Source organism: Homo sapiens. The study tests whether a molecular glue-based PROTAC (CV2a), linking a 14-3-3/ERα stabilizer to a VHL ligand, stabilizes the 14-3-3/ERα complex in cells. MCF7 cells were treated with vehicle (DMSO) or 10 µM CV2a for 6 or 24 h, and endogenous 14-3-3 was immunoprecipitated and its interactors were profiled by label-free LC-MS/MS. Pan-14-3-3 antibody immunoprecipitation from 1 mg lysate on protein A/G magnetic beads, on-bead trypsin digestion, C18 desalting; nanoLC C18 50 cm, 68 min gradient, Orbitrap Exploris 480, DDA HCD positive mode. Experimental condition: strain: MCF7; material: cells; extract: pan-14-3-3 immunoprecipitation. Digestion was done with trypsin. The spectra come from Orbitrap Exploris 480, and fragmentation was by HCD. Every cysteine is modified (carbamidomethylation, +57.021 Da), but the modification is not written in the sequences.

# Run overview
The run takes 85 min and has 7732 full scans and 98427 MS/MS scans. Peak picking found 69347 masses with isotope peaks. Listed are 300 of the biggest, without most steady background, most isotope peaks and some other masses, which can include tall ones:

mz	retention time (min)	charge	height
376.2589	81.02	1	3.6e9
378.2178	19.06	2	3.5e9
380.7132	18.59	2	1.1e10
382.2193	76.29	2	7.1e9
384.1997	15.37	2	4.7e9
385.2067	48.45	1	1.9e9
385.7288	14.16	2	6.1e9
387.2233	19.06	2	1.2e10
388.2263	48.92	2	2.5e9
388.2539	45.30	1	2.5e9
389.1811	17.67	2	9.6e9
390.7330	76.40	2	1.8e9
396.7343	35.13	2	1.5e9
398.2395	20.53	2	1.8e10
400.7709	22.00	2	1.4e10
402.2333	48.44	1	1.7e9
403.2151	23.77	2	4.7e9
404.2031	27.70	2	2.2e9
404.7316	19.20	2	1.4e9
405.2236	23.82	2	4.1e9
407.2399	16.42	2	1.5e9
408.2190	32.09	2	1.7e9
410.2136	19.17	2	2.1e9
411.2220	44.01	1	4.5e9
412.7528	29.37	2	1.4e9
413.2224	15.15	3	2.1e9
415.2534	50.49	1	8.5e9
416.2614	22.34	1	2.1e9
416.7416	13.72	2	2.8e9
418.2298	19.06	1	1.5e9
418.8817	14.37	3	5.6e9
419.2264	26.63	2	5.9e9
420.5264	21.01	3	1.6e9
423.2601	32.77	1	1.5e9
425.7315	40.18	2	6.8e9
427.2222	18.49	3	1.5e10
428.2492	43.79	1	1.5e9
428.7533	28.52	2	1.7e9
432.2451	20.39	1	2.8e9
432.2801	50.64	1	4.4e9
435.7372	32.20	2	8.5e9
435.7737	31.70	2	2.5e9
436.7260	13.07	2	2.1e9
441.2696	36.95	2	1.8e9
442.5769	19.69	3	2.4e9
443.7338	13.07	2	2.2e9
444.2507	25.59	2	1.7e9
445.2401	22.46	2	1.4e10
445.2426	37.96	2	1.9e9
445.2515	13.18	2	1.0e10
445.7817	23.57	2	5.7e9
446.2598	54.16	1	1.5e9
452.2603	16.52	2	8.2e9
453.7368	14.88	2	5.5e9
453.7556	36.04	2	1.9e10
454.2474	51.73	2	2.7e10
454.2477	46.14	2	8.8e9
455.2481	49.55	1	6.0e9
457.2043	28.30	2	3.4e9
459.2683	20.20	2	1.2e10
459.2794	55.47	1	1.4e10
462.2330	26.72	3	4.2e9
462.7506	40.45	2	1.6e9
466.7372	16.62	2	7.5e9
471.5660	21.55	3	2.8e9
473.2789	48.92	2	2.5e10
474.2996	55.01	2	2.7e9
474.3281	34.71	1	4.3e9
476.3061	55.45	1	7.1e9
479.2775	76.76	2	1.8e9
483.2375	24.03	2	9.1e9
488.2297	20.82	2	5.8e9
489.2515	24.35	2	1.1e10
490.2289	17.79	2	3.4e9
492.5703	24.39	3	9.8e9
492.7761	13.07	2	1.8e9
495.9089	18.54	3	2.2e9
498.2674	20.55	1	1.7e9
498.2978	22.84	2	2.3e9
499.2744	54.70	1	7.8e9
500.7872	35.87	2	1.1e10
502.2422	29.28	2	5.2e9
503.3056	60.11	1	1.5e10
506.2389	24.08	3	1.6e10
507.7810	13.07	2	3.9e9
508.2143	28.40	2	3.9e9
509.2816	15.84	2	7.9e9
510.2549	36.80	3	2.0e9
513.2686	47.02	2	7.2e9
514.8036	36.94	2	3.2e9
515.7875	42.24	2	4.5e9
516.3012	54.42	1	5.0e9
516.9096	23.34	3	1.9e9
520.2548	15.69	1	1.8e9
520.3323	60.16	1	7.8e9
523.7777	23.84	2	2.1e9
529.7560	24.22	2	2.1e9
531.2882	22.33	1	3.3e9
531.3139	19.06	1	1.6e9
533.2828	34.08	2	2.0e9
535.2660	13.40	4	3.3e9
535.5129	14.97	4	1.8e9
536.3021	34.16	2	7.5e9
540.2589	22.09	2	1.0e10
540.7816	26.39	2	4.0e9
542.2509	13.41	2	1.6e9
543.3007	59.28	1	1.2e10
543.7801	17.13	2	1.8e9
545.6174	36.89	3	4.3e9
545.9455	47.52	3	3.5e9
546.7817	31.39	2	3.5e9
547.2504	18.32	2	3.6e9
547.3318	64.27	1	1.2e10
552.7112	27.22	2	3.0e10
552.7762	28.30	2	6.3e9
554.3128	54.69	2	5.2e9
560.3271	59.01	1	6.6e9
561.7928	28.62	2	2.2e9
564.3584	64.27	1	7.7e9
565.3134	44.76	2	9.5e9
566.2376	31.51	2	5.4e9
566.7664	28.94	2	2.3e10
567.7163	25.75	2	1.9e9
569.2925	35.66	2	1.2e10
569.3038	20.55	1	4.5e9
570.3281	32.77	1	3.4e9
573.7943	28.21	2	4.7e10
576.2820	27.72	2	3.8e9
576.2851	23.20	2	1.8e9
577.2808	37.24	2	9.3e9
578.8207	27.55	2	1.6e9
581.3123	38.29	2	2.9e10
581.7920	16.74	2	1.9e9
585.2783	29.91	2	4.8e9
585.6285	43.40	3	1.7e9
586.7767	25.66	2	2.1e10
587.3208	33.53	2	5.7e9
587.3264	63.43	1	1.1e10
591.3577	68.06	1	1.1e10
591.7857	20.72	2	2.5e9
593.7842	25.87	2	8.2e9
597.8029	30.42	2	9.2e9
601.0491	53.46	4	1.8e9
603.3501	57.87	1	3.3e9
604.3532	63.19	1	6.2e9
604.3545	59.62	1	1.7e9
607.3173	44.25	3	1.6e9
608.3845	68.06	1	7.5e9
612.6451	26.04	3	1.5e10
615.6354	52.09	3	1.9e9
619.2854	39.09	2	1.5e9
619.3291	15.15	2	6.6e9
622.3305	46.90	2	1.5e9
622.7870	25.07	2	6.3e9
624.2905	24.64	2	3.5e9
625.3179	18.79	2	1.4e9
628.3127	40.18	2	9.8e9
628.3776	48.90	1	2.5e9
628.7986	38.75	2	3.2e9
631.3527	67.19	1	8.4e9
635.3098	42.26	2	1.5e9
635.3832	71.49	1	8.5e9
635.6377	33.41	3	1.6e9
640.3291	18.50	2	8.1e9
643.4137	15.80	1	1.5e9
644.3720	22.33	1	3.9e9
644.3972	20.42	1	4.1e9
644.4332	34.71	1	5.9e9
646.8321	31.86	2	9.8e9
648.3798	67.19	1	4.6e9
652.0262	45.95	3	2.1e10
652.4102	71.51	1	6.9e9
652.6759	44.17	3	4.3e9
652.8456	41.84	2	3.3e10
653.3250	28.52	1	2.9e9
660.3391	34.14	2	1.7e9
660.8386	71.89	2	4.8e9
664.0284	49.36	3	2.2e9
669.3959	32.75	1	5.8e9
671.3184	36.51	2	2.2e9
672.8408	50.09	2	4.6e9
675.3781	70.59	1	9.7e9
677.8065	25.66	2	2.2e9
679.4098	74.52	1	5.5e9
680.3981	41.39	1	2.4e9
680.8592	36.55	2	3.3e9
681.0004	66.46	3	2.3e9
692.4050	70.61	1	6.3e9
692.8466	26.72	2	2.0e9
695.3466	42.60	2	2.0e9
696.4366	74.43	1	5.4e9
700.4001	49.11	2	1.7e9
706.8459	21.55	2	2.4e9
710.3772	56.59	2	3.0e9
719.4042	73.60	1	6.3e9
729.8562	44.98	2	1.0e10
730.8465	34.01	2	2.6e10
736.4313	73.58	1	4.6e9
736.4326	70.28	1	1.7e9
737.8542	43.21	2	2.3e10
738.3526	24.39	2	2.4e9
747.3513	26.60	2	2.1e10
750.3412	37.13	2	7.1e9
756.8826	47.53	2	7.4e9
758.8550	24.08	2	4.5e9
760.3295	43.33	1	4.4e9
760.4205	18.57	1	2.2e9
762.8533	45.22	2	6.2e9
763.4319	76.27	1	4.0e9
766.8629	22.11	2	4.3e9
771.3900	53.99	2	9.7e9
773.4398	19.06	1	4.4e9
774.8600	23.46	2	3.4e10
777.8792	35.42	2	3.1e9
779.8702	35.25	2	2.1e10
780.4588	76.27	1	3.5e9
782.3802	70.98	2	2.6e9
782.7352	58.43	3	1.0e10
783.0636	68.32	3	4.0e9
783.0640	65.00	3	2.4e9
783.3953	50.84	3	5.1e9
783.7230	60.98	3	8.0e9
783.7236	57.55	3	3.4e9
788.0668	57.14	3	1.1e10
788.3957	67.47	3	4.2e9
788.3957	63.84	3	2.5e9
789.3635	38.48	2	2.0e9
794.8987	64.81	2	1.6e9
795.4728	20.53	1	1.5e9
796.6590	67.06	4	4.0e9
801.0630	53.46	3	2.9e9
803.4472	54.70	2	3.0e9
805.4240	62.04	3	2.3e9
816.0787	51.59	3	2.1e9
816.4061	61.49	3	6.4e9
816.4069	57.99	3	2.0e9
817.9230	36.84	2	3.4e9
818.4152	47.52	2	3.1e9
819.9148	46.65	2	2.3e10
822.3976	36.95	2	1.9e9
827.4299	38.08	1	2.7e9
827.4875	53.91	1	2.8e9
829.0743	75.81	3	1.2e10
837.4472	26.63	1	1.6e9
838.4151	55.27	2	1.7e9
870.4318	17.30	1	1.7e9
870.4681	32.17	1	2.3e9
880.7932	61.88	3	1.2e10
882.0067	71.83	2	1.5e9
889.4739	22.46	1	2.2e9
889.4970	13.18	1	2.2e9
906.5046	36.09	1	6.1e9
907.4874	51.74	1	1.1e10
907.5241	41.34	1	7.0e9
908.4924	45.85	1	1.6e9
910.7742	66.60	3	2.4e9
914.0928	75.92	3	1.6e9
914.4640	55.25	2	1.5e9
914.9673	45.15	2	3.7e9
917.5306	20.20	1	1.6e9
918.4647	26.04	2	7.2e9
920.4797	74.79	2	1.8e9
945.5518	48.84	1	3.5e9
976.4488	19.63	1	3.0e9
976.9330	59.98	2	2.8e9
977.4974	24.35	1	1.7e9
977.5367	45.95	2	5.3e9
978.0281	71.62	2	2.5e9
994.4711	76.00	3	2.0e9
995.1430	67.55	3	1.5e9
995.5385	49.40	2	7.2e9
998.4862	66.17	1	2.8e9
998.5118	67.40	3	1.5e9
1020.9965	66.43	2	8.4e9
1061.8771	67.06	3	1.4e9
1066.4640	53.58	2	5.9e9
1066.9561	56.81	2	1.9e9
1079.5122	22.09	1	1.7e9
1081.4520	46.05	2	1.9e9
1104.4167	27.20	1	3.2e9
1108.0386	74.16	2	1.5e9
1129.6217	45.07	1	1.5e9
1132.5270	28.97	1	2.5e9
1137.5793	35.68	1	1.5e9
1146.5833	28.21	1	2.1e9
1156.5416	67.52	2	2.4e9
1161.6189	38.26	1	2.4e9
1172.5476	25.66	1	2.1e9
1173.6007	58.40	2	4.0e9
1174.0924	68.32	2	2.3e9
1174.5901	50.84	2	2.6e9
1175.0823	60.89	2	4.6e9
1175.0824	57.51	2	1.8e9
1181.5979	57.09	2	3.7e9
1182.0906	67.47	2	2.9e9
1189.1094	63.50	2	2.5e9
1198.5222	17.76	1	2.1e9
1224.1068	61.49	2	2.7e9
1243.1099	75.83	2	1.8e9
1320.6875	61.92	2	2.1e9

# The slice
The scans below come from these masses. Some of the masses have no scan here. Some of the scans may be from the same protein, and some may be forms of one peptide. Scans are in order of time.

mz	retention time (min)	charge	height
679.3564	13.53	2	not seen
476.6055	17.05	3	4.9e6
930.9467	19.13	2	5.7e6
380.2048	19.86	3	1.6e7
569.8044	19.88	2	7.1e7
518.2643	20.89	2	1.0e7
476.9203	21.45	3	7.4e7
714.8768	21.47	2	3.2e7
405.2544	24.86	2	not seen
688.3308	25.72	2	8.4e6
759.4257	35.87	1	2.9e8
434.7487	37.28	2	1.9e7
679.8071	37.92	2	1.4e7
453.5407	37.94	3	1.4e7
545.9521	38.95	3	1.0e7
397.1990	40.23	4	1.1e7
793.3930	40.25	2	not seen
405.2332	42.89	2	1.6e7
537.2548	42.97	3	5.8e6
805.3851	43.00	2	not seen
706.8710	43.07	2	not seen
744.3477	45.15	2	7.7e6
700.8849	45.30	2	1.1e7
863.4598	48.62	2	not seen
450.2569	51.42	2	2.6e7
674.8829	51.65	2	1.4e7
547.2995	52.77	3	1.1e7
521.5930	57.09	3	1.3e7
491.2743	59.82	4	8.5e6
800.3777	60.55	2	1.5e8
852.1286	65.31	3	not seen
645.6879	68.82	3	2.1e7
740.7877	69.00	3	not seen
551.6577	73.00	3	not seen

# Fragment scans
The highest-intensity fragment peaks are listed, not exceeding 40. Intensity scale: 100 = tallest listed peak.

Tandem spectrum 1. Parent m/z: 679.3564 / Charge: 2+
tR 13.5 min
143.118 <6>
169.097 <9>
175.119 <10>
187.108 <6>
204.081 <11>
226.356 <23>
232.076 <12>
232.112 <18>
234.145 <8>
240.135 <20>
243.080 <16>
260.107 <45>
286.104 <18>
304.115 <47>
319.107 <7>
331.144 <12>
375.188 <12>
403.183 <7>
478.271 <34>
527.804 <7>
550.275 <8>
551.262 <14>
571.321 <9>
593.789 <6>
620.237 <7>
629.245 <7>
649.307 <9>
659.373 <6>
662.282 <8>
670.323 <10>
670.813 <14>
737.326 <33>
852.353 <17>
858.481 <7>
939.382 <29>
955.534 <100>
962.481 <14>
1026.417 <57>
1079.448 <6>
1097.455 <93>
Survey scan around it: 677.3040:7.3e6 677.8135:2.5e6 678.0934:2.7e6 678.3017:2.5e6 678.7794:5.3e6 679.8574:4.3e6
Potential peptides: {"STDVPNTGVSKPR": 0.90}
Peak labels: 175.119 -> y1 | 858.481 -> y8 | 955.534 -> y9 | 478.271 -> y9++ | 527.804 -> y10++ | 304.115 -> b3 | 403.183 -> b4 | 286.104 -> b3-H2O | 375.188 -> a4

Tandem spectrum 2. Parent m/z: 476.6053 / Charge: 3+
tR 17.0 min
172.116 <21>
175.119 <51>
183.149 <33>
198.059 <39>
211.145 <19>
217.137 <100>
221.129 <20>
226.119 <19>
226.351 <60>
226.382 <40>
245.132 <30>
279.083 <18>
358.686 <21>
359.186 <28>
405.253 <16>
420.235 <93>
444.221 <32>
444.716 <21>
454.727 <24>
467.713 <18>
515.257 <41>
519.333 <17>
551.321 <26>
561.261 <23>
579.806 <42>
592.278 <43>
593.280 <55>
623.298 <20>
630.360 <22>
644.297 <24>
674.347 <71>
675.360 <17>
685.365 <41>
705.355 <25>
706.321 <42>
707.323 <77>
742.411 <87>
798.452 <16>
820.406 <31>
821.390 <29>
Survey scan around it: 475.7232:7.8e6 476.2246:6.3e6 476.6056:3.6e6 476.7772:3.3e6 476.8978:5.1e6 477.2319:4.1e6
Potential peptides: {"KLYPQLSSVHQK": 0.90}
Peak labels: 685.365 -> y6 | 798.452 -> y7 | 405.253 -> b3 | 630.360 -> b5
Probably mixed in: SRAEAESM[Oxidation]YQIK (3+, m/z 476.90): 444.221 -> b4 | 515.257 -> b5 | 551.321 -> y4 | 644.297 -> b6

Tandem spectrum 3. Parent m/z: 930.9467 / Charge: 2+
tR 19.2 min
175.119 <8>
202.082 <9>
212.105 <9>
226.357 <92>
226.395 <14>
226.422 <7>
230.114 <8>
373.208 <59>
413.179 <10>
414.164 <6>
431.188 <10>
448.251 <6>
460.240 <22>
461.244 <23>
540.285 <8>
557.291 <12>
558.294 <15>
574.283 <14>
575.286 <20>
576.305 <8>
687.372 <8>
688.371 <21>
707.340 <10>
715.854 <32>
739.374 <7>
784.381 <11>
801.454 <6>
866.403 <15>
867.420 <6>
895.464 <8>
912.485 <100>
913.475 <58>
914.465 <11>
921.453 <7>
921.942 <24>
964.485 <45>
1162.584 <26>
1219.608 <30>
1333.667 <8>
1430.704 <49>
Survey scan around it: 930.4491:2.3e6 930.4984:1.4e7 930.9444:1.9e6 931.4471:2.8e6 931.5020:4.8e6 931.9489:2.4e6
Potential peptides: {"QTSNPNGPTPQYQTTAR": 0.99}
Peak labels: 175.119 -> y1 | 448.251 -> y4 | 576.305 -> y5 | 739.374 -> y6 | 964.485 -> y8 | 1162.584 -> y10 | 1219.608 -> y11 | 1430.704 -> y13 | 715.854 -> y13++ | 230.114 -> b2 | 431.188 -> b4 | 558.294 -> y5-H2O | 707.340 -> y13-NH3++ | 212.105 -> b2-H2O | 413.179 -> b4-H2O | 414.164 -> b4-NH3 | 921.942 -> parent-H2O++

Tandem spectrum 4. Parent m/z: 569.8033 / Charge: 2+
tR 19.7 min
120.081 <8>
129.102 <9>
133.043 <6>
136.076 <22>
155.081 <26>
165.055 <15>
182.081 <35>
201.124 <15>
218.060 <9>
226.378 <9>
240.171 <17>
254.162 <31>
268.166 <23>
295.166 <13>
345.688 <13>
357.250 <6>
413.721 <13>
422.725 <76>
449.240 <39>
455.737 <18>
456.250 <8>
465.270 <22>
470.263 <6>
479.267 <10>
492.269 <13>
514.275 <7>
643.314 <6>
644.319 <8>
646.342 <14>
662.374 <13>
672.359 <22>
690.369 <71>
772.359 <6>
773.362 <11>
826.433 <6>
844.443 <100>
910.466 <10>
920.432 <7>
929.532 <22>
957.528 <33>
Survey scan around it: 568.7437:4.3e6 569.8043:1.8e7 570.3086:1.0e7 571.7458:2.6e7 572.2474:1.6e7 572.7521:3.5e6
Potential peptides: {"RPHTPTPGIY": 0.99}
Peak labels: 182.081 -> y1 | 295.166 -> y2 | 449.240 -> y4 | 254.162 -> b2 | 492.269 -> b4 | 690.369 -> b6 | 345.688 -> b6++ | 844.443 -> b8 | 422.725 -> b8++ | 957.528 -> b9 | 479.267 -> b9++ | 672.359 -> b6-H2O | 826.433 -> b8-H2O | 413.721 -> b8-H2O++ | 470.263 -> b9-H2O++ | 662.374 -> a6 | 929.532 -> a9 | 155.081 -> internal PG | 268.166 -> internal PGI | 136.076 -> imm(Y)

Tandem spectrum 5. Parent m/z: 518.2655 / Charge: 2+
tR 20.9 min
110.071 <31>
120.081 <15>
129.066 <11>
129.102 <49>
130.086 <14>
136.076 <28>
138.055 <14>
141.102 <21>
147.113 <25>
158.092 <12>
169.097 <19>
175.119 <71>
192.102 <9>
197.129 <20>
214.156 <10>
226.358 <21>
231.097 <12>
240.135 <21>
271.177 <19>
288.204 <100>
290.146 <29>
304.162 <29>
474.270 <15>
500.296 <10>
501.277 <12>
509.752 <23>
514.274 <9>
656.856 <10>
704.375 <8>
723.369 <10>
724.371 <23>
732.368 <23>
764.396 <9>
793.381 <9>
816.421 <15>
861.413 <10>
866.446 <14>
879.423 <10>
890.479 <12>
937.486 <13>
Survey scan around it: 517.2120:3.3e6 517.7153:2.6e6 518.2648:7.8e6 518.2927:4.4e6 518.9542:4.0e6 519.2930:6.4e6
Potential peptides: {"RDFLAEER": 0.99}
Peak labels: 175.119 -> y1 | 304.162 -> y2 | 764.396 -> y6 | 879.423 -> y7 | 732.368 -> b6 | 861.413 -> b7 | 158.092 -> y1-NH3 | 514.274 -> b4-H2O | 704.375 -> a6 | 509.752 -> parent-NH3++ | 120.081 -> imm(F)

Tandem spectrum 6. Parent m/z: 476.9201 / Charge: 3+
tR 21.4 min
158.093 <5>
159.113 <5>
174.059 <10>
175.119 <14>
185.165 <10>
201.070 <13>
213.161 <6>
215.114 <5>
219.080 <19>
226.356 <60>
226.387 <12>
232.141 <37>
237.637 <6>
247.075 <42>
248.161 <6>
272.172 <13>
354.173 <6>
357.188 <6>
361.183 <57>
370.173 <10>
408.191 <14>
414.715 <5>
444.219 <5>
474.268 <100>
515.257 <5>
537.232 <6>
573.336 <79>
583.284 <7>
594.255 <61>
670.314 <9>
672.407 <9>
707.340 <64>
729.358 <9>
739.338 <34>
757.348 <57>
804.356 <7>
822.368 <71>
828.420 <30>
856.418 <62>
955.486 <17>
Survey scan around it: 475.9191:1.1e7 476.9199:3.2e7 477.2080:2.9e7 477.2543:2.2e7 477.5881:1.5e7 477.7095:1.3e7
Potential peptides: {"AERPESSVVLEGR": 0.99}
Peak labels: 175.119 -> y1 | 232.141 -> y2 | 361.183 -> y3 | 474.268 -> y4 | 237.637 -> y4++ | 573.336 -> y5 | 672.407 -> y6 | 357.188 -> b3 | 583.284 -> b5 | 670.314 -> b6 | 757.348 -> b7 | 856.418 -> b8 | 955.486 -> b9 | 158.093 -> y1-NH3 | 215.114 -> y2-NH3 | 739.338 -> b7-H2O | 370.173 -> b7-H2O++ | 729.358 -> a7 | 828.420 -> a8 | 185.165 -> internal VL-CO | 213.161 -> internal VL
Probably mixed in: MDLGECTK (2+, m/z 477.21): 247.075 -> b2 | 248.161 -> y2 | 408.191 -> y3 | 537.232 -> y4 | 594.255 -> y5 | 707.340 -> y6 | 822.368 -> y7

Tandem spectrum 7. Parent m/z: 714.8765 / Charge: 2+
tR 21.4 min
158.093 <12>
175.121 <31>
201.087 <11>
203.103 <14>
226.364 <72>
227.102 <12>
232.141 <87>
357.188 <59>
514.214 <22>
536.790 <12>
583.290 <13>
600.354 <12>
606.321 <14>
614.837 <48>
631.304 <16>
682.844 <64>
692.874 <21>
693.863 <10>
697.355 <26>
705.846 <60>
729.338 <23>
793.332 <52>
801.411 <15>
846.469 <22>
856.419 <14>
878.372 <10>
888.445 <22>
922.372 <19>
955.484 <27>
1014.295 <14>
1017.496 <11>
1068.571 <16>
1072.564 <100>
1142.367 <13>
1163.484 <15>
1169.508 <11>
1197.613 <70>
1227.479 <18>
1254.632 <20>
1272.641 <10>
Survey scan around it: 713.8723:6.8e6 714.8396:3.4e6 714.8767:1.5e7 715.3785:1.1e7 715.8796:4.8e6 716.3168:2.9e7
Same neutral mass as scan 6, in a different charge state and at about the same time. The peaks in common include that scan's b3, b5, b8, b9, y1 and y2.
Potential peptides: {"AERPESSVVLEGR": 0.99}
Peak labels: 175.121 -> y1 | 232.141 -> y2 | 846.469 -> y8 | 1072.564 -> y10 | 536.790 -> y10++ | 614.837 -> y11++ | 201.087 -> b2 | 357.188 -> b3 | 583.290 -> b5 | 856.419 -> b8 | 955.484 -> b9 | 1068.571 -> b10 | 1197.613 -> b11 | 1254.632 -> b12 | 158.093 -> y1-NH3 | 606.321 -> y11-NH3++ | 227.102 -> internal PE

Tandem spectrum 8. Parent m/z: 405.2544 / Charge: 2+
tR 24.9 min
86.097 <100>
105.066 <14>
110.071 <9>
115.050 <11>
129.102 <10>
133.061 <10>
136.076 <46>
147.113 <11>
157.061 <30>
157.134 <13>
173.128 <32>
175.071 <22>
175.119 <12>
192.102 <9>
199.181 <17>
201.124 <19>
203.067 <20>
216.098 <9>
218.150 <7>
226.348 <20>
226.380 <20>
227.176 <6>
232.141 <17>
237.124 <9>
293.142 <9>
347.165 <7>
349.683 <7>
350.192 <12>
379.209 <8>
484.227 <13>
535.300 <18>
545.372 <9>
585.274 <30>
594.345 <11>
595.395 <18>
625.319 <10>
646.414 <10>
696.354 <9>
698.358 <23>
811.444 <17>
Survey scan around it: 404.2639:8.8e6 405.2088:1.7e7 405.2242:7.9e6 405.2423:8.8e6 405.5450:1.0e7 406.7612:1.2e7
Potential peptides: none found

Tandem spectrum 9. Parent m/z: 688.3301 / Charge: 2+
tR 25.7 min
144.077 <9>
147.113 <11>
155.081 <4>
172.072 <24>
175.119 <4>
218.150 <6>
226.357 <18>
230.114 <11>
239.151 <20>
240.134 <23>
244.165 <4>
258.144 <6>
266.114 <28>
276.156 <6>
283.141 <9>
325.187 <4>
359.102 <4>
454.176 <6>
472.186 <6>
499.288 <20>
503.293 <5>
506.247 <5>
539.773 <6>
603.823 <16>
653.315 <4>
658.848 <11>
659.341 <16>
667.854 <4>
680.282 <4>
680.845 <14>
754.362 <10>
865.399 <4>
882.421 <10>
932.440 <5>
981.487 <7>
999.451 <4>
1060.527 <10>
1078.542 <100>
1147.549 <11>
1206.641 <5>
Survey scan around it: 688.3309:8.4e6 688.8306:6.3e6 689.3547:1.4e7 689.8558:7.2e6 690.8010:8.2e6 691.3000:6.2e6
Potential peptides: {"TQSSGDMGLPPASK": 0.60, "none of these": 0.40}
Peak labels: 147.113 -> y1 | 499.288 -> y5 | 230.114 -> b2

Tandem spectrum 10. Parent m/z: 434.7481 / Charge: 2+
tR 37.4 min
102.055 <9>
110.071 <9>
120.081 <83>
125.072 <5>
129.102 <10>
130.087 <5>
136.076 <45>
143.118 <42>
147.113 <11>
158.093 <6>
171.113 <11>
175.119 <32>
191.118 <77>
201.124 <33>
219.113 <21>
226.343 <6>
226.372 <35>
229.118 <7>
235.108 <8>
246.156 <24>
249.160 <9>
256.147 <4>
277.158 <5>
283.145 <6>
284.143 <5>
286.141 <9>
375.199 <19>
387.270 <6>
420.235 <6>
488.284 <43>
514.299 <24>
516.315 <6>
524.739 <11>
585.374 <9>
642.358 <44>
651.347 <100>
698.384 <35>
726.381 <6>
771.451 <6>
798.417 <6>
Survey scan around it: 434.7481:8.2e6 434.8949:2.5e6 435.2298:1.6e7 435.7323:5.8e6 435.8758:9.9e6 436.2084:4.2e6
Potential peptides: {"[Gln->pyro-Glu]-QIQEVIR": 0.75, "none of these": 0.25}
Peak labels: 175.119 -> y1 | 387.270 -> y3 | 516.315 -> y4 | 158.093 -> y1-NH3 | 102.055 -> imm(E)
Probably mixed in: AFYLEAR (2+, m/z 435.23): 219.113 -> b2 | 246.156 -> y2 | 375.199 -> y3 | 488.284 -> y4 | 651.347 -> y5 | 798.417 -> y6

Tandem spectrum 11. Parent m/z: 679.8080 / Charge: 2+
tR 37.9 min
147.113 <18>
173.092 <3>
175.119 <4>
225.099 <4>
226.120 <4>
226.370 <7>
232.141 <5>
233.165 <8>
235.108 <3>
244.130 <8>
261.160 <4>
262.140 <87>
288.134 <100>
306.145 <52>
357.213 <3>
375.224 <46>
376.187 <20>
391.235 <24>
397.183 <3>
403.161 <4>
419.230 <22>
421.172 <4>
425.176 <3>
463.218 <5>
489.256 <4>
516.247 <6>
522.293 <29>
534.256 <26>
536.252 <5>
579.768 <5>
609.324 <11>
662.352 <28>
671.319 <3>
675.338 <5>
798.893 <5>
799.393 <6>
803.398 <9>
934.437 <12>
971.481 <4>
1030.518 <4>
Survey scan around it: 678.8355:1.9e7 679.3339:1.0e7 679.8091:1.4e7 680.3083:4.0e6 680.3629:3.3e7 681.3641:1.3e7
Potential peptides: {"AESHMQWAWGR": 0.90}
Peak labels: 175.119 -> y1 | 232.141 -> y2 | 489.256 -> y4 | 675.338 -> y5 | 803.398 -> y6 | 934.437 -> y7 | 536.252 -> y8++ | 579.768 -> y9++ | 425.176 -> b4 | 173.092 -> a2 | 397.183 -> a4

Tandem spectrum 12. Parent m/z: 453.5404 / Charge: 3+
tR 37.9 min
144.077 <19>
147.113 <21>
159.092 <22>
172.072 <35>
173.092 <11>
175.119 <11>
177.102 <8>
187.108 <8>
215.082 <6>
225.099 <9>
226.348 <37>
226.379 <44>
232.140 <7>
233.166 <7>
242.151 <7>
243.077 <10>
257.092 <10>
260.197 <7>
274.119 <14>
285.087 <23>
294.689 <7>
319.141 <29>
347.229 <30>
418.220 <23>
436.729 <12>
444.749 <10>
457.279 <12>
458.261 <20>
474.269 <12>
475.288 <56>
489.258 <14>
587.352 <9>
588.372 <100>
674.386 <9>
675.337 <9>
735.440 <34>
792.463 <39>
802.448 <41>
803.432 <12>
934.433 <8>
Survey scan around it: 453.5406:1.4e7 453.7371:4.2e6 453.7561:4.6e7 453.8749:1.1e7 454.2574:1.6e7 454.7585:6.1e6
Same neutral mass as scan 11, in a different charge state and at about the same time. Recurring here: that scan's y1, y2, y4, y5 and y7.
Potential peptides: {"AESHMQWAWGR": 0.90}
Peak labels: 175.119 -> y1 | 232.140 -> y2 | 418.220 -> y3 | 489.258 -> y4 | 675.337 -> y5 | 934.433 -> y7 | 173.092 -> a2 | 159.092 -> imm(W)
Probably mixed in: NGFIQSLK (2+, m/z 453.76): 147.113 -> y1 | 172.072 -> b2 | 260.197 -> y2 | 319.141 -> b3 | 347.229 -> y3 | 475.288 -> y4 | 588.372 -> y5 | 735.440 -> y6 | 792.463 -> y7

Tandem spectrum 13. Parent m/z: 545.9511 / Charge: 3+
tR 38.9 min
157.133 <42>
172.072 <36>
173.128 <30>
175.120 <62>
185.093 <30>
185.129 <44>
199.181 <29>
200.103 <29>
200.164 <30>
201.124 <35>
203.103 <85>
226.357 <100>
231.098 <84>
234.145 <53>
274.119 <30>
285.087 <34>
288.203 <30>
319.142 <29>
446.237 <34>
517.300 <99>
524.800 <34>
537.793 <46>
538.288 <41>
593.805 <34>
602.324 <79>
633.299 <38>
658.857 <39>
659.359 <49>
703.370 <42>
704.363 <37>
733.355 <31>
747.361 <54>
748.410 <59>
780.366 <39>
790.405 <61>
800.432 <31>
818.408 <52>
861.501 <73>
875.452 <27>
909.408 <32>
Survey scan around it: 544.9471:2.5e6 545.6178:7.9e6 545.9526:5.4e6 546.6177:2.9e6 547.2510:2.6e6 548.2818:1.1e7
Potential peptides: {"AQSPSYVISTGVSPSR": 0.90}
Peak labels: 175.120 -> y1 | 446.237 -> y4 | 602.324 -> y6 | 703.370 -> y7 | 790.405 -> y8 | 200.103 -> b2 | 733.355 -> b7

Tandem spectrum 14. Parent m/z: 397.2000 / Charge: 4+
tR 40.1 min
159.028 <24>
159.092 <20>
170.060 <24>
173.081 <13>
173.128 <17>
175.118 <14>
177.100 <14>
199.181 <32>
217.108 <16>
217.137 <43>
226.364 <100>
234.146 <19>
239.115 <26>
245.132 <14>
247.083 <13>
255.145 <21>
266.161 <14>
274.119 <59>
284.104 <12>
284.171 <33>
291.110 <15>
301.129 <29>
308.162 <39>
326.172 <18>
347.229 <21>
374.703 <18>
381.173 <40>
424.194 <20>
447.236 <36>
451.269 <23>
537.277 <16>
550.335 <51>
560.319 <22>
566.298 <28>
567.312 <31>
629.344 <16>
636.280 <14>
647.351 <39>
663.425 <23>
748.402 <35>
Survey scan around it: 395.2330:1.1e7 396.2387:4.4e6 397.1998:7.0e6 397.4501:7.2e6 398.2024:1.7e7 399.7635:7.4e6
Potential peptides: {"DWTHQGITSLYHK": 0.90}
Peak labels: 284.171 -> y2 | 447.236 -> y3 | 560.319 -> y4 | 647.351 -> y5 | 748.402 -> y6 | 374.703 -> y6++ | 266.161 -> y2-H2O | 629.344 -> y5-H2O | 284.104 -> b2-H2O | 274.119 -> a2 | 424.194 -> internal THQG | 159.092 -> imm(W)

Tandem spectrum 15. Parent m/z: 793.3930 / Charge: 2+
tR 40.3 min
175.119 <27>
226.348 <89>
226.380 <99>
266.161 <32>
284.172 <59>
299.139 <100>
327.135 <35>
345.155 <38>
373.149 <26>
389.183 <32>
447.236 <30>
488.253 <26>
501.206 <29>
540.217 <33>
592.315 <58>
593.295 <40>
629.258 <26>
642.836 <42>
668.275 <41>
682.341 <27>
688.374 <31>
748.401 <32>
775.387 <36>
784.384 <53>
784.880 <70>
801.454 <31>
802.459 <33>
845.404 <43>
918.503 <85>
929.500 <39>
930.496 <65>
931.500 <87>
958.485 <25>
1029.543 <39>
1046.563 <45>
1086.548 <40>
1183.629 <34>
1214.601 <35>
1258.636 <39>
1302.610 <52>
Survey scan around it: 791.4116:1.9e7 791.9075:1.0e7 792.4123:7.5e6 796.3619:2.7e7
Same neutral mass as scan 14, in a different charge state and at about the same time. The peaks in common include that scan's y2, y3 and y6.
Potential peptides: {"DWTHQGITSLYHK": 0.99}
Peak labels: 284.172 -> y2 | 447.236 -> y3 | 748.401 -> y6 | 918.503 -> y8 | 1046.563 -> y9 | 1183.629 -> y10 | 592.315 -> y10++ | 642.836 -> y11++ | 540.217 -> b4 | 668.275 -> b5 | 1302.610 -> b11 | 266.161 -> y2-H2O | 1029.543 -> y9-NH3 | 784.384 -> parent-H2O++ | 784.880 -> parent-NH3++

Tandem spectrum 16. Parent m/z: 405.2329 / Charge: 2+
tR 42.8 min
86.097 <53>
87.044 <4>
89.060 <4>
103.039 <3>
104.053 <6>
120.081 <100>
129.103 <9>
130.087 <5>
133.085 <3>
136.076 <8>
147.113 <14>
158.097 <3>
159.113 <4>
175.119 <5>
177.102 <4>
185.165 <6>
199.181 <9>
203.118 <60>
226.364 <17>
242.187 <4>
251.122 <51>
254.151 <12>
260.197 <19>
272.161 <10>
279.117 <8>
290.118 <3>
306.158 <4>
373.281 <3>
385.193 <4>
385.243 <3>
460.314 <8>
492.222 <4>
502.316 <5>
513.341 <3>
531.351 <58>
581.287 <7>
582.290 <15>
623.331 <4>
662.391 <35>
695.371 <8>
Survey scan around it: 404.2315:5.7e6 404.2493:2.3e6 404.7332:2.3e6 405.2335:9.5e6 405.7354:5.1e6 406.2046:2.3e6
Potential peptides: {"FMASILK": 0.99}
Peak labels: 147.113 -> y1 | 260.197 -> y2 | 373.281 -> y3 | 460.314 -> y4 | 531.351 -> y5 | 662.391 -> y6 | 279.117 -> b2 | 129.103 -> y1-H2O | 130.087 -> y1-NH3 | 242.187 -> y2-H2O | 513.341 -> y5-H2O | 251.122 -> a2 | 254.151 -> internal ASI-H2O | 272.161 -> internal ASI | 290.118 -> internal MAS | 385.243 -> internal ASIL | 86.097 -> imm(L/I) | 104.053 -> imm(M) | 120.081 -> imm(F)

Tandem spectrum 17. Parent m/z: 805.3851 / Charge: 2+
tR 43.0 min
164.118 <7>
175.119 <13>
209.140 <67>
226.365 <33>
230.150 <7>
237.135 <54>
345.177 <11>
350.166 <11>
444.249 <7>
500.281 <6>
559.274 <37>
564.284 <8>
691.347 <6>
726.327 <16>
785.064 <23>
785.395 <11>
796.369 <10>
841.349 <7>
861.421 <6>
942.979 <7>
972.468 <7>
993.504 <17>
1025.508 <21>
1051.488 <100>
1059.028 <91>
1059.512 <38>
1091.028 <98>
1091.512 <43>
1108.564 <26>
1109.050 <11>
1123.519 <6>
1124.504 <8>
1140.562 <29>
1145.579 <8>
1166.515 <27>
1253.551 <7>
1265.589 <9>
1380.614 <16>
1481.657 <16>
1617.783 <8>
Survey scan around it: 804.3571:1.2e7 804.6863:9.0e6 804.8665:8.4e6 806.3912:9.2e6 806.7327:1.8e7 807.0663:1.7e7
Potential peptides: {"KTDVDPLDEVCYR": 0.90}
Peak labels: 175.119 -> y1 | 726.327 -> y5 | 841.349 -> y6 | 1051.488 -> y8 | 1166.515 -> y9 | 1265.589 -> y10 | 1380.614 -> y11 | 1481.657 -> y12 | 230.150 -> b2 | 345.177 -> b3 | 444.249 -> b4 | 559.274 -> b5 | 796.369 -> parent-H2O++

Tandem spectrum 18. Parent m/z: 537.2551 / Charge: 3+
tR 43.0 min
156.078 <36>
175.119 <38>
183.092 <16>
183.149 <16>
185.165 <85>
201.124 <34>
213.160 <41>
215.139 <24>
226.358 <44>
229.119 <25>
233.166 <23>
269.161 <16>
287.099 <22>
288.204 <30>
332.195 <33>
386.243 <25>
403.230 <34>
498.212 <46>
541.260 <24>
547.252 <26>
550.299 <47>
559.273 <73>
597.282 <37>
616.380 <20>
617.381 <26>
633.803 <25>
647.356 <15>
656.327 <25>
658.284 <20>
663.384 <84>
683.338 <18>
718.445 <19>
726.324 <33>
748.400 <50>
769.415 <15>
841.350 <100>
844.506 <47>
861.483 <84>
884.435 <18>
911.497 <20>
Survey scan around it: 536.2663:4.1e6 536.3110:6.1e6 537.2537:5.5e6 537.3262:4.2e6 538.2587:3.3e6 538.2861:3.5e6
Same neutral mass as scan 17, in a different charge state and at about the same time. Shared peaks include that scan's b5, y1, y5 and y6.
Potential peptides: {"KTDVDPLDEVCYR": 0.99}
Peak labels: 175.119 -> y1 | 498.212 -> y3 | 597.282 -> y4 | 726.324 -> y5 | 841.350 -> y6 | 559.273 -> b5 | 656.327 -> b6 | 769.415 -> b7 | 884.435 -> b8 | 541.260 -> b5-H2O

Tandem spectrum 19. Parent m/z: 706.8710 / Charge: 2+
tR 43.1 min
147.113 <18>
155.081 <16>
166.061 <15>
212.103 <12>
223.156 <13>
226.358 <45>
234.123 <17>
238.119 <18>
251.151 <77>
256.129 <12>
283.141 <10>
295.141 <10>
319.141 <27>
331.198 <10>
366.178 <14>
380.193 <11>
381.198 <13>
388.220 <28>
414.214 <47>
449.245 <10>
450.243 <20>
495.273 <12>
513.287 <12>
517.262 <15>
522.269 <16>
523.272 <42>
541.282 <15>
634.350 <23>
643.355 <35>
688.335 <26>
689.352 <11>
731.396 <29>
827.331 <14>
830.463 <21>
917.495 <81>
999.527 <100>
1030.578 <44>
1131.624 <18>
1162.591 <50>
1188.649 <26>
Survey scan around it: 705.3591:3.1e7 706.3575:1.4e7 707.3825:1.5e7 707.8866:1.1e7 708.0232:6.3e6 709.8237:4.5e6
Potential peptides: {"LHYPTGEVPFPR": 0.60, "none of these": 0.40}
Peak labels: 999.527 -> y9 | 1162.591 -> y10 | 251.151 -> b2 | 414.214 -> b3 | 223.156 -> a2 | 238.119 -> internal PTG-H2O | 256.129 -> internal PTG
Probably mixed in: AGPGTLSVTIEGPSK (2+, m/z 707.38): 147.113 -> y1 | 283.141 -> b4 | 331.198 -> y3 | 388.220 -> y4 | 517.262 -> y5 | 731.396 -> y7 | 830.463 -> y8 | 917.495 -> y9 | 1030.578 -> y10 | 1131.624 -> y11 | 1188.649 -> y12

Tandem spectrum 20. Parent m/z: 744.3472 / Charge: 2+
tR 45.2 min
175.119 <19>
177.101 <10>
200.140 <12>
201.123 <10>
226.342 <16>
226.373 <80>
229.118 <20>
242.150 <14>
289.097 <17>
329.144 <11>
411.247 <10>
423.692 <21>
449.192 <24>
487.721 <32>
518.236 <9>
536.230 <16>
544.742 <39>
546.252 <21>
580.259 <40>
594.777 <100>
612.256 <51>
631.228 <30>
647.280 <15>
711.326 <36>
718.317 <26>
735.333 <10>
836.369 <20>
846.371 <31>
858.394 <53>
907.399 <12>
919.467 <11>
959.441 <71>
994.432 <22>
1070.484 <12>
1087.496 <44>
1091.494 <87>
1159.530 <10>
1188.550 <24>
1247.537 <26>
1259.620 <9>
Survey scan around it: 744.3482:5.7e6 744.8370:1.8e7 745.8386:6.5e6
Potential peptides: {"IDAPPSASVEWCR": 0.90}
Peak labels: 175.119 -> y1 | 836.369 -> y6 | 994.432 -> y8 | 1091.494 -> y9 | 546.252 -> y9++ | 1188.550 -> y10 | 594.777 -> y10++ | 229.118 -> b2 | 201.123 -> a2

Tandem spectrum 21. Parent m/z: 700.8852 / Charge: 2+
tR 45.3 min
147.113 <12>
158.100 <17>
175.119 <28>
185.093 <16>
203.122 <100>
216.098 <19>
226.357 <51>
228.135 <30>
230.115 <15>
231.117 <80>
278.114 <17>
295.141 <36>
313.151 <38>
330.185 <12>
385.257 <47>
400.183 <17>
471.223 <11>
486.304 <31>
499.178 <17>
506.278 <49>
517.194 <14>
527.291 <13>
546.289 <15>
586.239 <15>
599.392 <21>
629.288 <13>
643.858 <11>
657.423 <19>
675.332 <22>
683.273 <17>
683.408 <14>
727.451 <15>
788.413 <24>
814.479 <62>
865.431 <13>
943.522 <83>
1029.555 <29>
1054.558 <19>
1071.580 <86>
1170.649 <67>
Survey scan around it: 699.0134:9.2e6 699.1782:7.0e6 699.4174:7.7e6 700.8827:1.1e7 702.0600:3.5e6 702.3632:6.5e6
Potential peptides: {"MVVQESQLTPLR": 0.99}
Peak labels: 175.119 -> y1 | 385.257 -> y3 | 486.304 -> y4 | 599.392 -> y5 | 727.451 -> y6 | 814.479 -> y7 | 943.522 -> y8 | 1071.580 -> y9 | 1170.649 -> y10 | 231.117 -> b2 | 330.185 -> b3 | 1054.558 -> y9-NH3 | 527.291 -> y9-H2O++ | 203.122 -> a2 | 216.098 -> internal SQ | 228.135 -> internal VQ

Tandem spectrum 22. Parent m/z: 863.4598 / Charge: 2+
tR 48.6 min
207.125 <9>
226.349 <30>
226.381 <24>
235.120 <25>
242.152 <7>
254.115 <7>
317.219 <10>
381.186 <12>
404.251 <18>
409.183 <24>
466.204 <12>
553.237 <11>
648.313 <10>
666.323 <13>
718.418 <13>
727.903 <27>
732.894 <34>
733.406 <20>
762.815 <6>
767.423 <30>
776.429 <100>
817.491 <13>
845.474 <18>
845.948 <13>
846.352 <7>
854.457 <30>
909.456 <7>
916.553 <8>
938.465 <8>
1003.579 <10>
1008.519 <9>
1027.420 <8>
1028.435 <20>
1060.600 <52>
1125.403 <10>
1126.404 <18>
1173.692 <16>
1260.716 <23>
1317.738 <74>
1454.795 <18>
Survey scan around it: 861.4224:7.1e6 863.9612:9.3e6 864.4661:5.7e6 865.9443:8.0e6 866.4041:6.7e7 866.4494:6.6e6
Potential peptides: {"SSPHGSLGSVVNSLSGLK": 0.99}
Peak labels: 317.219 -> y3 | 404.251 -> y4 | 718.418 -> y7 | 916.553 -> y9 | 1003.579 -> y10 | 1060.600 -> y11 | 1173.692 -> y12 | 1260.716 -> y13 | 1317.738 -> y14 | 1454.795 -> y15 | 727.903 -> y15++ | 776.429 -> y16++ | 409.183 -> b4 | 466.204 -> b5 | 553.237 -> b6 | 666.323 -> b7 | 1008.519 -> b11 | 767.423 -> y16-H2O++ | 254.115 -> b3-H2O | 648.313 -> b7-H2O | 381.186 -> a4 | 854.457 -> parent-H2O++ | 207.125 -> internal PH-CO | 235.120 -> internal PH

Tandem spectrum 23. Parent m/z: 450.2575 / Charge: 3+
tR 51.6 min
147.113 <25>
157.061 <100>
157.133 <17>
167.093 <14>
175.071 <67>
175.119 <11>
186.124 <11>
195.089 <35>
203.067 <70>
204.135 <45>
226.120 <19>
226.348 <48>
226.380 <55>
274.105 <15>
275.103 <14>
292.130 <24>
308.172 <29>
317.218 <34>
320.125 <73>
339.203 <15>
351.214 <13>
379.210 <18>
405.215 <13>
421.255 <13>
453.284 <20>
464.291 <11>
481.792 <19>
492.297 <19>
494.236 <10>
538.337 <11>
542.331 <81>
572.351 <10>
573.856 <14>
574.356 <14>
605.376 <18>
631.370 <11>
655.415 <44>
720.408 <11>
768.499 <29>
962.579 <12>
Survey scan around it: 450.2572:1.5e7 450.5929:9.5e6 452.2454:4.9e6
Potential peptides: {"SDALGHILPQLGK": 0.99}
Peak labels: 147.113 -> y1 | 204.135 -> y2 | 317.218 -> y3 | 542.331 -> y5 | 655.415 -> y6 | 768.499 -> y7 | 453.284 -> y8++ | 962.579 -> y9 | 481.792 -> y9++ | 538.337 -> y10++ | 573.856 -> y11++ | 631.370 -> y12++ | 203.067 -> b2 | 274.105 -> b3 | 186.124 -> y2-H2O | 175.071 -> a2 | 167.093 -> internal GH-CO | 195.089 -> internal GH | 226.120 -> internal PQ | 308.172 -> internal LGH | 339.203 -> internal LPQ | 379.210 -> internal ALGH | 421.255 -> internal LGHI | 574.356 -> y11++ M+1

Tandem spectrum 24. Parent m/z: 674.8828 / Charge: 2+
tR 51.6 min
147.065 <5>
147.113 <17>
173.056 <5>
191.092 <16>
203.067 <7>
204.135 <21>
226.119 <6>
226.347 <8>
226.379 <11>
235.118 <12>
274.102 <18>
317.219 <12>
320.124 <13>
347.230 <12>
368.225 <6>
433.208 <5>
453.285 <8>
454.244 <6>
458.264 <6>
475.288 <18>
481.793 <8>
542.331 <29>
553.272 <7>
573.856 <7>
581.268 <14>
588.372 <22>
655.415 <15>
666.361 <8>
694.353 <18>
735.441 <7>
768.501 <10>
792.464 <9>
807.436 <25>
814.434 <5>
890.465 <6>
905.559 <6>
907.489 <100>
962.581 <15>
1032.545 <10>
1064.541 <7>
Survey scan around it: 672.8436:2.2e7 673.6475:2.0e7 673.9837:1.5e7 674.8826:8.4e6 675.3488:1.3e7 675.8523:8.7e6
Same neutral mass as scan 23, in a different charge state and at about the same time. Recurring here: scan 23's y3, y5, y6, y7, y8++, y9, y9++ and y11++.
Potential peptides: {"SDALGHILPQLGK": 0.99}
Peak labels: 147.113 -> y1 | 204.135 -> y2 | 317.219 -> y3 | 542.331 -> y5 | 655.415 -> y6 | 768.501 -> y7 | 905.559 -> y8 | 453.285 -> y8++ | 962.581 -> y9 | 481.793 -> y9++ | 573.856 -> y11++ | 203.067 -> b2 | 274.102 -> b3 | 581.268 -> b6 | 694.353 -> b7 | 807.436 -> b8 | 1032.545 -> b10 | 553.272 -> a6 | 666.361 -> a7 | 226.119 -> internal PQ

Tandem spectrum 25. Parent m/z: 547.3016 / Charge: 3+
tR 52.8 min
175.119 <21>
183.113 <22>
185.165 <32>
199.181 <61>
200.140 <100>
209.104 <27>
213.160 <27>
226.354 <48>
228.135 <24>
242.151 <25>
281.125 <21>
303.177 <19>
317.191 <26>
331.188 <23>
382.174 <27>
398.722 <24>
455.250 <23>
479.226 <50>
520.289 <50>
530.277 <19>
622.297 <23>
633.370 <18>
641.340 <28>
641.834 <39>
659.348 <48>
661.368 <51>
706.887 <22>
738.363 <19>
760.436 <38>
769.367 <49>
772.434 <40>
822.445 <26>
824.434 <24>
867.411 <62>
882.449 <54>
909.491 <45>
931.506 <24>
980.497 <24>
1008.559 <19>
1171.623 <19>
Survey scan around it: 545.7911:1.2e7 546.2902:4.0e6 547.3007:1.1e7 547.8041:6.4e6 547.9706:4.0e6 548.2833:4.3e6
Potential peptides: {"NLIQYVHLGQEGIR": 0.99}
Peak labels: 175.119 -> y1 | 659.348 -> y6 | 772.434 -> y7 | 909.491 -> y8 | 455.250 -> y8++ | 1008.559 -> y9 | 1171.623 -> y10 | 706.887 -> y12++ | 228.135 -> b2 | 641.340 -> y6-H2O | 641.834 -> y11-NH3++ | 200.140 -> a2

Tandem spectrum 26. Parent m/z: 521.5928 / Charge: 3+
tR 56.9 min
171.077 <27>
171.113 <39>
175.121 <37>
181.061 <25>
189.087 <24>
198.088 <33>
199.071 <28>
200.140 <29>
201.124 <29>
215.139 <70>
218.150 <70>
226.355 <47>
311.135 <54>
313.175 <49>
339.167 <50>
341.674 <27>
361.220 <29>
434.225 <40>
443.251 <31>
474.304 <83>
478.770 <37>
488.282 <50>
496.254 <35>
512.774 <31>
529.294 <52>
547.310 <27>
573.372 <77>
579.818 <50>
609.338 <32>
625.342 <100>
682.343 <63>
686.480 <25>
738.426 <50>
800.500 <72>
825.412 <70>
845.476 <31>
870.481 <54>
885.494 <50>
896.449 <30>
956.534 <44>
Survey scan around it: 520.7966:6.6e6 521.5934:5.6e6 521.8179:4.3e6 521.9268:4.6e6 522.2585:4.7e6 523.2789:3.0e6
Potential peptides: {"ESGMTTAFIHALER": 0.99}
Peak labels: 175.121 -> y1 | 488.282 -> y4 | 625.342 -> y5 | 313.175 -> y5++ | 738.426 -> y6 | 885.494 -> y7 | 443.251 -> y7++ | 956.534 -> y8 | 478.770 -> y8++ | 529.294 -> y9++ | 579.818 -> y10++ | 199.071 -> b2-H2O | 189.087 -> a2

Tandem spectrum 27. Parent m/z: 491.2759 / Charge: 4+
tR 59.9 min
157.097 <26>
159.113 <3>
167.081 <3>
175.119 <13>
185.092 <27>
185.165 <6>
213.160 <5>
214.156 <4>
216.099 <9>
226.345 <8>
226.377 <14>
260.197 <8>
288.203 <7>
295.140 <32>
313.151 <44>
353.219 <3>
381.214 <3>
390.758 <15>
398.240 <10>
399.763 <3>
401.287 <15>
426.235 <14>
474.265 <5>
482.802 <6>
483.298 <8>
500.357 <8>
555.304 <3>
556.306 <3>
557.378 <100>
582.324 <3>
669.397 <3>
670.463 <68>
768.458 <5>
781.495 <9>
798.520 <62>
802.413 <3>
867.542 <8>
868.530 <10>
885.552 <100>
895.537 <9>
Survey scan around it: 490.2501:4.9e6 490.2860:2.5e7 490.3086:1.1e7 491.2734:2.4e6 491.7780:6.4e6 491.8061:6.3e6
Potential peptides: {"VSGQILHVGGLFHLEDIK": 0.60, "none of these": 0.40}
Peak labels: 260.197 -> y2 | 159.113 -> a2

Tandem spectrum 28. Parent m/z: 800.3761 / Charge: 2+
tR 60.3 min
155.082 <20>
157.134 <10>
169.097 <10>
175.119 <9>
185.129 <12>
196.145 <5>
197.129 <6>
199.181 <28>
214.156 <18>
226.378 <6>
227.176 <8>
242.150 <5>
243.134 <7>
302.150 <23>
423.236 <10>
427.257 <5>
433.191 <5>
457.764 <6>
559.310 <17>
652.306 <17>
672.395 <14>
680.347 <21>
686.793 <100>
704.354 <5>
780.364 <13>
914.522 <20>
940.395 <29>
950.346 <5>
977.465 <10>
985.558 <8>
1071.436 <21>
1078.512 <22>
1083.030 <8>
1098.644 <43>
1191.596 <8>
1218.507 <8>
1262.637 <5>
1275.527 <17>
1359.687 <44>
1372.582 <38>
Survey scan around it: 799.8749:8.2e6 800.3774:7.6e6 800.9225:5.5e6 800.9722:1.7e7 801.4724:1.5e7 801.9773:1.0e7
Potential peptides: unknown
Some peaks fit a peptide that may have been co-isolated: IIPGFMCQGGDFTR (2+, m/z 799.88): 175.119 -> y1 | 227.176 -> b2 | 423.236 -> y3 | 652.306 -> y6 | 780.364 -> y7 | 940.395 -> y8 | 1071.436 -> y9 | 1218.507 -> y10 | 1275.527 -> y11 | 1372.582 -> y12

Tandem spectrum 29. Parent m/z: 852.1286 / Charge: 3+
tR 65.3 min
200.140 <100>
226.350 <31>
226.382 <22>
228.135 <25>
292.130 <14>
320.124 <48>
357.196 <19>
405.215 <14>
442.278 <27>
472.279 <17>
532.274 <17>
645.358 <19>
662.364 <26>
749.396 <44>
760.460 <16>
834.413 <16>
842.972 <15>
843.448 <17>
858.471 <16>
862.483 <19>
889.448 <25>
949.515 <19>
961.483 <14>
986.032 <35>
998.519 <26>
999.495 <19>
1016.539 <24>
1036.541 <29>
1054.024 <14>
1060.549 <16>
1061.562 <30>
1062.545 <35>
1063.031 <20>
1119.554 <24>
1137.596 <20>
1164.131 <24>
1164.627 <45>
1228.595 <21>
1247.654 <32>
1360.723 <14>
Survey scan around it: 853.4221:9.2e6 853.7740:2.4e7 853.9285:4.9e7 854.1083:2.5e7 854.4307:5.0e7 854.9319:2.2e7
Potential peptides: {"NIPMKPPTPLLNTTSSLSGYPLGR": 0.90}
Peak labels: 442.278 -> y4 | 662.364 -> y6 | 749.396 -> y7 | 862.483 -> y8 | 949.515 -> y9 | 1036.541 -> y10 | 1137.596 -> y11 | 986.032 -> y19++ | 1164.131 -> y22++ | 228.135 -> b2 | 200.140 -> a2 | 357.196 -> internal PMK | 1164.627 -> y22++ M+1

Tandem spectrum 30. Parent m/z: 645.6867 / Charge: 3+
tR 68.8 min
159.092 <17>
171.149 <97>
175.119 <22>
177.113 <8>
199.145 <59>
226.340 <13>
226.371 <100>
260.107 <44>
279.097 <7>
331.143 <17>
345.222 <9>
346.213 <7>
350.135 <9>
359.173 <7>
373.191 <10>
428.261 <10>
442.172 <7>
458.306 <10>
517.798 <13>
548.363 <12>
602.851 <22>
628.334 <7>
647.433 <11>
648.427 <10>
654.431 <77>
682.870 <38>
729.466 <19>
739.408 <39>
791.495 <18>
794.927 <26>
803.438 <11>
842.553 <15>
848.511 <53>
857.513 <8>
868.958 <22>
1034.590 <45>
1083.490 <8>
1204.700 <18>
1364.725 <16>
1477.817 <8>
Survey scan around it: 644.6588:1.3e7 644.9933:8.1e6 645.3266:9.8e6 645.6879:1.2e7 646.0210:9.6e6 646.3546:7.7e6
Potential peptides: {"VVMQLCGLWGHPVLAVR": 0.99}
Peak labels: 175.119 -> y1 | 345.222 -> y3 | 458.306 -> y4 | 654.431 -> y6 | 791.495 -> y7 | 848.511 -> y8 | 1034.590 -> y9 | 517.798 -> y9++ | 1204.700 -> y11 | 602.851 -> y11++ | 1364.725 -> y12 | 682.870 -> y12++ | 1477.817 -> y13 | 739.408 -> y13++ | 803.438 -> y14++ | 868.958 -> y15++ | 199.145 -> b2 | 794.927 -> y14-NH3++ | 171.149 -> a2 | 260.107 -> internal MQ | 331.143 -> internal LCG | 359.173 -> internal VMQ | 373.191 -> internal MQL | 159.092 -> imm(W)

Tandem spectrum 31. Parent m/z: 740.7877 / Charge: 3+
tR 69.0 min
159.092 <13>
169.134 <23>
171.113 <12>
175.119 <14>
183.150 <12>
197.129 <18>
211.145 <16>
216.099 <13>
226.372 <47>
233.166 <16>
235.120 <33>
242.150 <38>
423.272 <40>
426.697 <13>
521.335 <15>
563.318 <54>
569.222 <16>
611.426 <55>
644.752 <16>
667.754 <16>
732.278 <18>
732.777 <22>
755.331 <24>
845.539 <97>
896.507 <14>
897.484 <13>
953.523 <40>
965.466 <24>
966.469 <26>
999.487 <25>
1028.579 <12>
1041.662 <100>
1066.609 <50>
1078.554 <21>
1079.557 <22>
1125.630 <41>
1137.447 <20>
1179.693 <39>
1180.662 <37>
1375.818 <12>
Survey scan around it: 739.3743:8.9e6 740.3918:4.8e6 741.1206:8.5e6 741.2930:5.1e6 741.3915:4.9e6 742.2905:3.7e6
Potential peptides: {"FLQHGTLVGLLPVPHPILIR": 0.90}
Peak labels: 175.119 -> y1 | 611.426 -> y5 | 845.539 -> y7 | 423.272 -> y7++ | 1041.662 -> y9 | 521.335 -> y9++ | 896.507 -> b8 | 953.523 -> b9 | 1066.609 -> b10 | 1179.693 -> b11 | 1375.818 -> b13 | 233.166 -> a2 | 169.134 -> internal PV-CO | 171.113 -> internal GL | 183.150 -> internal LP-CO | 197.129 -> internal PV | 211.145 -> internal LP | 235.120 -> internal PH | 242.150 -> internal LQ

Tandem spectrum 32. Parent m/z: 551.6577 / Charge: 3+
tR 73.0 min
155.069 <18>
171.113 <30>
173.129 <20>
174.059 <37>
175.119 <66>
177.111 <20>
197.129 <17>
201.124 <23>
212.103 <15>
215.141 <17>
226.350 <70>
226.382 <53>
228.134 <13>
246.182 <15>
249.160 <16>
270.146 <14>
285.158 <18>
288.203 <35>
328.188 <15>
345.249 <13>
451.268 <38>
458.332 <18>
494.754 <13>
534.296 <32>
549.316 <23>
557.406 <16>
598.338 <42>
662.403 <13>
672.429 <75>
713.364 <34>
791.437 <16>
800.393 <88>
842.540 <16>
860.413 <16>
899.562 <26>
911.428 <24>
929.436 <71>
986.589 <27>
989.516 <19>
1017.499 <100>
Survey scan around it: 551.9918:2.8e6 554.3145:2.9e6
Potential peptides: {"GLNPATLSGGIDVLVVK": 0.99}
Peak labels: 246.182 -> y2 | 345.249 -> y3 | 173.129 -> y3++ | 458.332 -> y4 | 557.406 -> y5 | 672.429 -> y6 | 842.540 -> y8 | 899.562 -> y9 | 986.589 -> y10 | 171.113 -> b2 | 285.158 -> b3 | 228.134 -> internal GGI | 270.146 -> internal PAT | 328.188 -> internal IDV

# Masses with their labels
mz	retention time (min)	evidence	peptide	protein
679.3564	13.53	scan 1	STDVPNTGVSKPR	PKP4
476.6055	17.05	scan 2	KLYPQLSSVHQK	DENND4C
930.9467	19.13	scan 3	QTSNPNGPTPQYQTTAR	PKP4
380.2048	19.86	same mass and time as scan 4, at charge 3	RPHTPTPGIY	TRA2B
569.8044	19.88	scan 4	RPHTPTPGIY	TRA2B
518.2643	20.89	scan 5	RDFLAEER	LPIN3
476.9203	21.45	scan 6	AERPESSVVLEGR	LPIN3
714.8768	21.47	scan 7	AERPESSVVLEGR	LPIN3
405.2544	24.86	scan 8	unassigned	-
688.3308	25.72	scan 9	TQSSGDMGLPPASK (uncertain)	LPIN3, if the peptide is right
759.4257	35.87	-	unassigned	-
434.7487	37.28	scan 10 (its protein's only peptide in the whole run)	[Gln->pyro-Glu]-QIQEVIR (uncertain)	ARHGAP45, if the peptide is right (rests on one peptide)
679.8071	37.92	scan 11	AESHMQWAWGR	LPIN3
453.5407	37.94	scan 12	AESHMQWAWGR	LPIN3
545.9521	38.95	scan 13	AQSPSYVISTGVSPSR	PKP4
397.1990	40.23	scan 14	DWTHQGITSLYHK	LPIN3
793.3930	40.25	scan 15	DWTHQGITSLYHK	LPIN3
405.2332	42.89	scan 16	FMASILK	DENND4C (or a close relative)
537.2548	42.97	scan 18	KTDVDPLDEVCYR	DENND4C
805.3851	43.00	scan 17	KTDVDPLDEVCYR	DENND4C
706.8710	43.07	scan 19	LHYPTGEVPFPR (uncertain)	DENND4C, if the peptide is right
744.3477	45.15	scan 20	IDAPPSASVEWCR	DENND4C
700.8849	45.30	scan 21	MVVQESQLTPLR	FREM2
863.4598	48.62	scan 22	SSPHGSLGSVVNSLSGLK	DENND4C
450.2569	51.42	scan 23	SDALGHILPQLGK	LPIN3
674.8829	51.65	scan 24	SDALGHILPQLGK	LPIN3
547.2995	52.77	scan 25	NLIQYVHLGQEGIR	FREM2
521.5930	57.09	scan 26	ESGMTTAFIHALER	DENND4C
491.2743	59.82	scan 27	VSGQILHVGGLFHLEDIK (uncertain)	FREM2, if the peptide is right
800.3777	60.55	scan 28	unassigned	-
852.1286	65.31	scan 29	NIPMKPPTPLLNTTSSLSGYPLGR	PHLDB2
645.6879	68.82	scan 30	VVMQLCGLWGHPVLAVR	DENND4C
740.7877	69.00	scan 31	FLQHGTLVGLLPVPHPILIR	HID1
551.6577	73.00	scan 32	GLNPATLSGGIDVLVVK	LPIN3

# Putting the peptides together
- Scans 1, 3 and 13: 3 peptides of Plakophilin-4 (PKP4, Q99569). These scans cover residues 92-104, 219-234 and 295-311 of its 1192 residues.
- Scans 2, 16, 17, 18, 20, 22, 26 and 30: 7 peptides of DENN domain-containing protein 4C (DENND4C, Q5VZ89). These scans cover residues 522-533, 569-575, 812-841, 1262-1275, 1332-1349 and 1889-1901 of its 1909 residues. 1 of the peptides could also come from a close relative. Scan 19 may belong here too.
- Scans 5, 6, 7, 11, 12, 14, 15, 23, 24 and 32: 6 peptides of Phosphatidate phosphatase LPIN3 (LPIN3, Q9BQK8). These scans cover residues 21-37, 240-250, 257-269, 534-541 and 652-677 of its 851 residues. Scan 9 may belong here too.
- Scans 21 and 25: 2 peptides of FRAS1-related extracellular matrix protein 2 (FREM2, Q5SZK8). These scans cover residues 711-722 and 1378-1391 of its 3169 residues. Scan 27 may belong here too.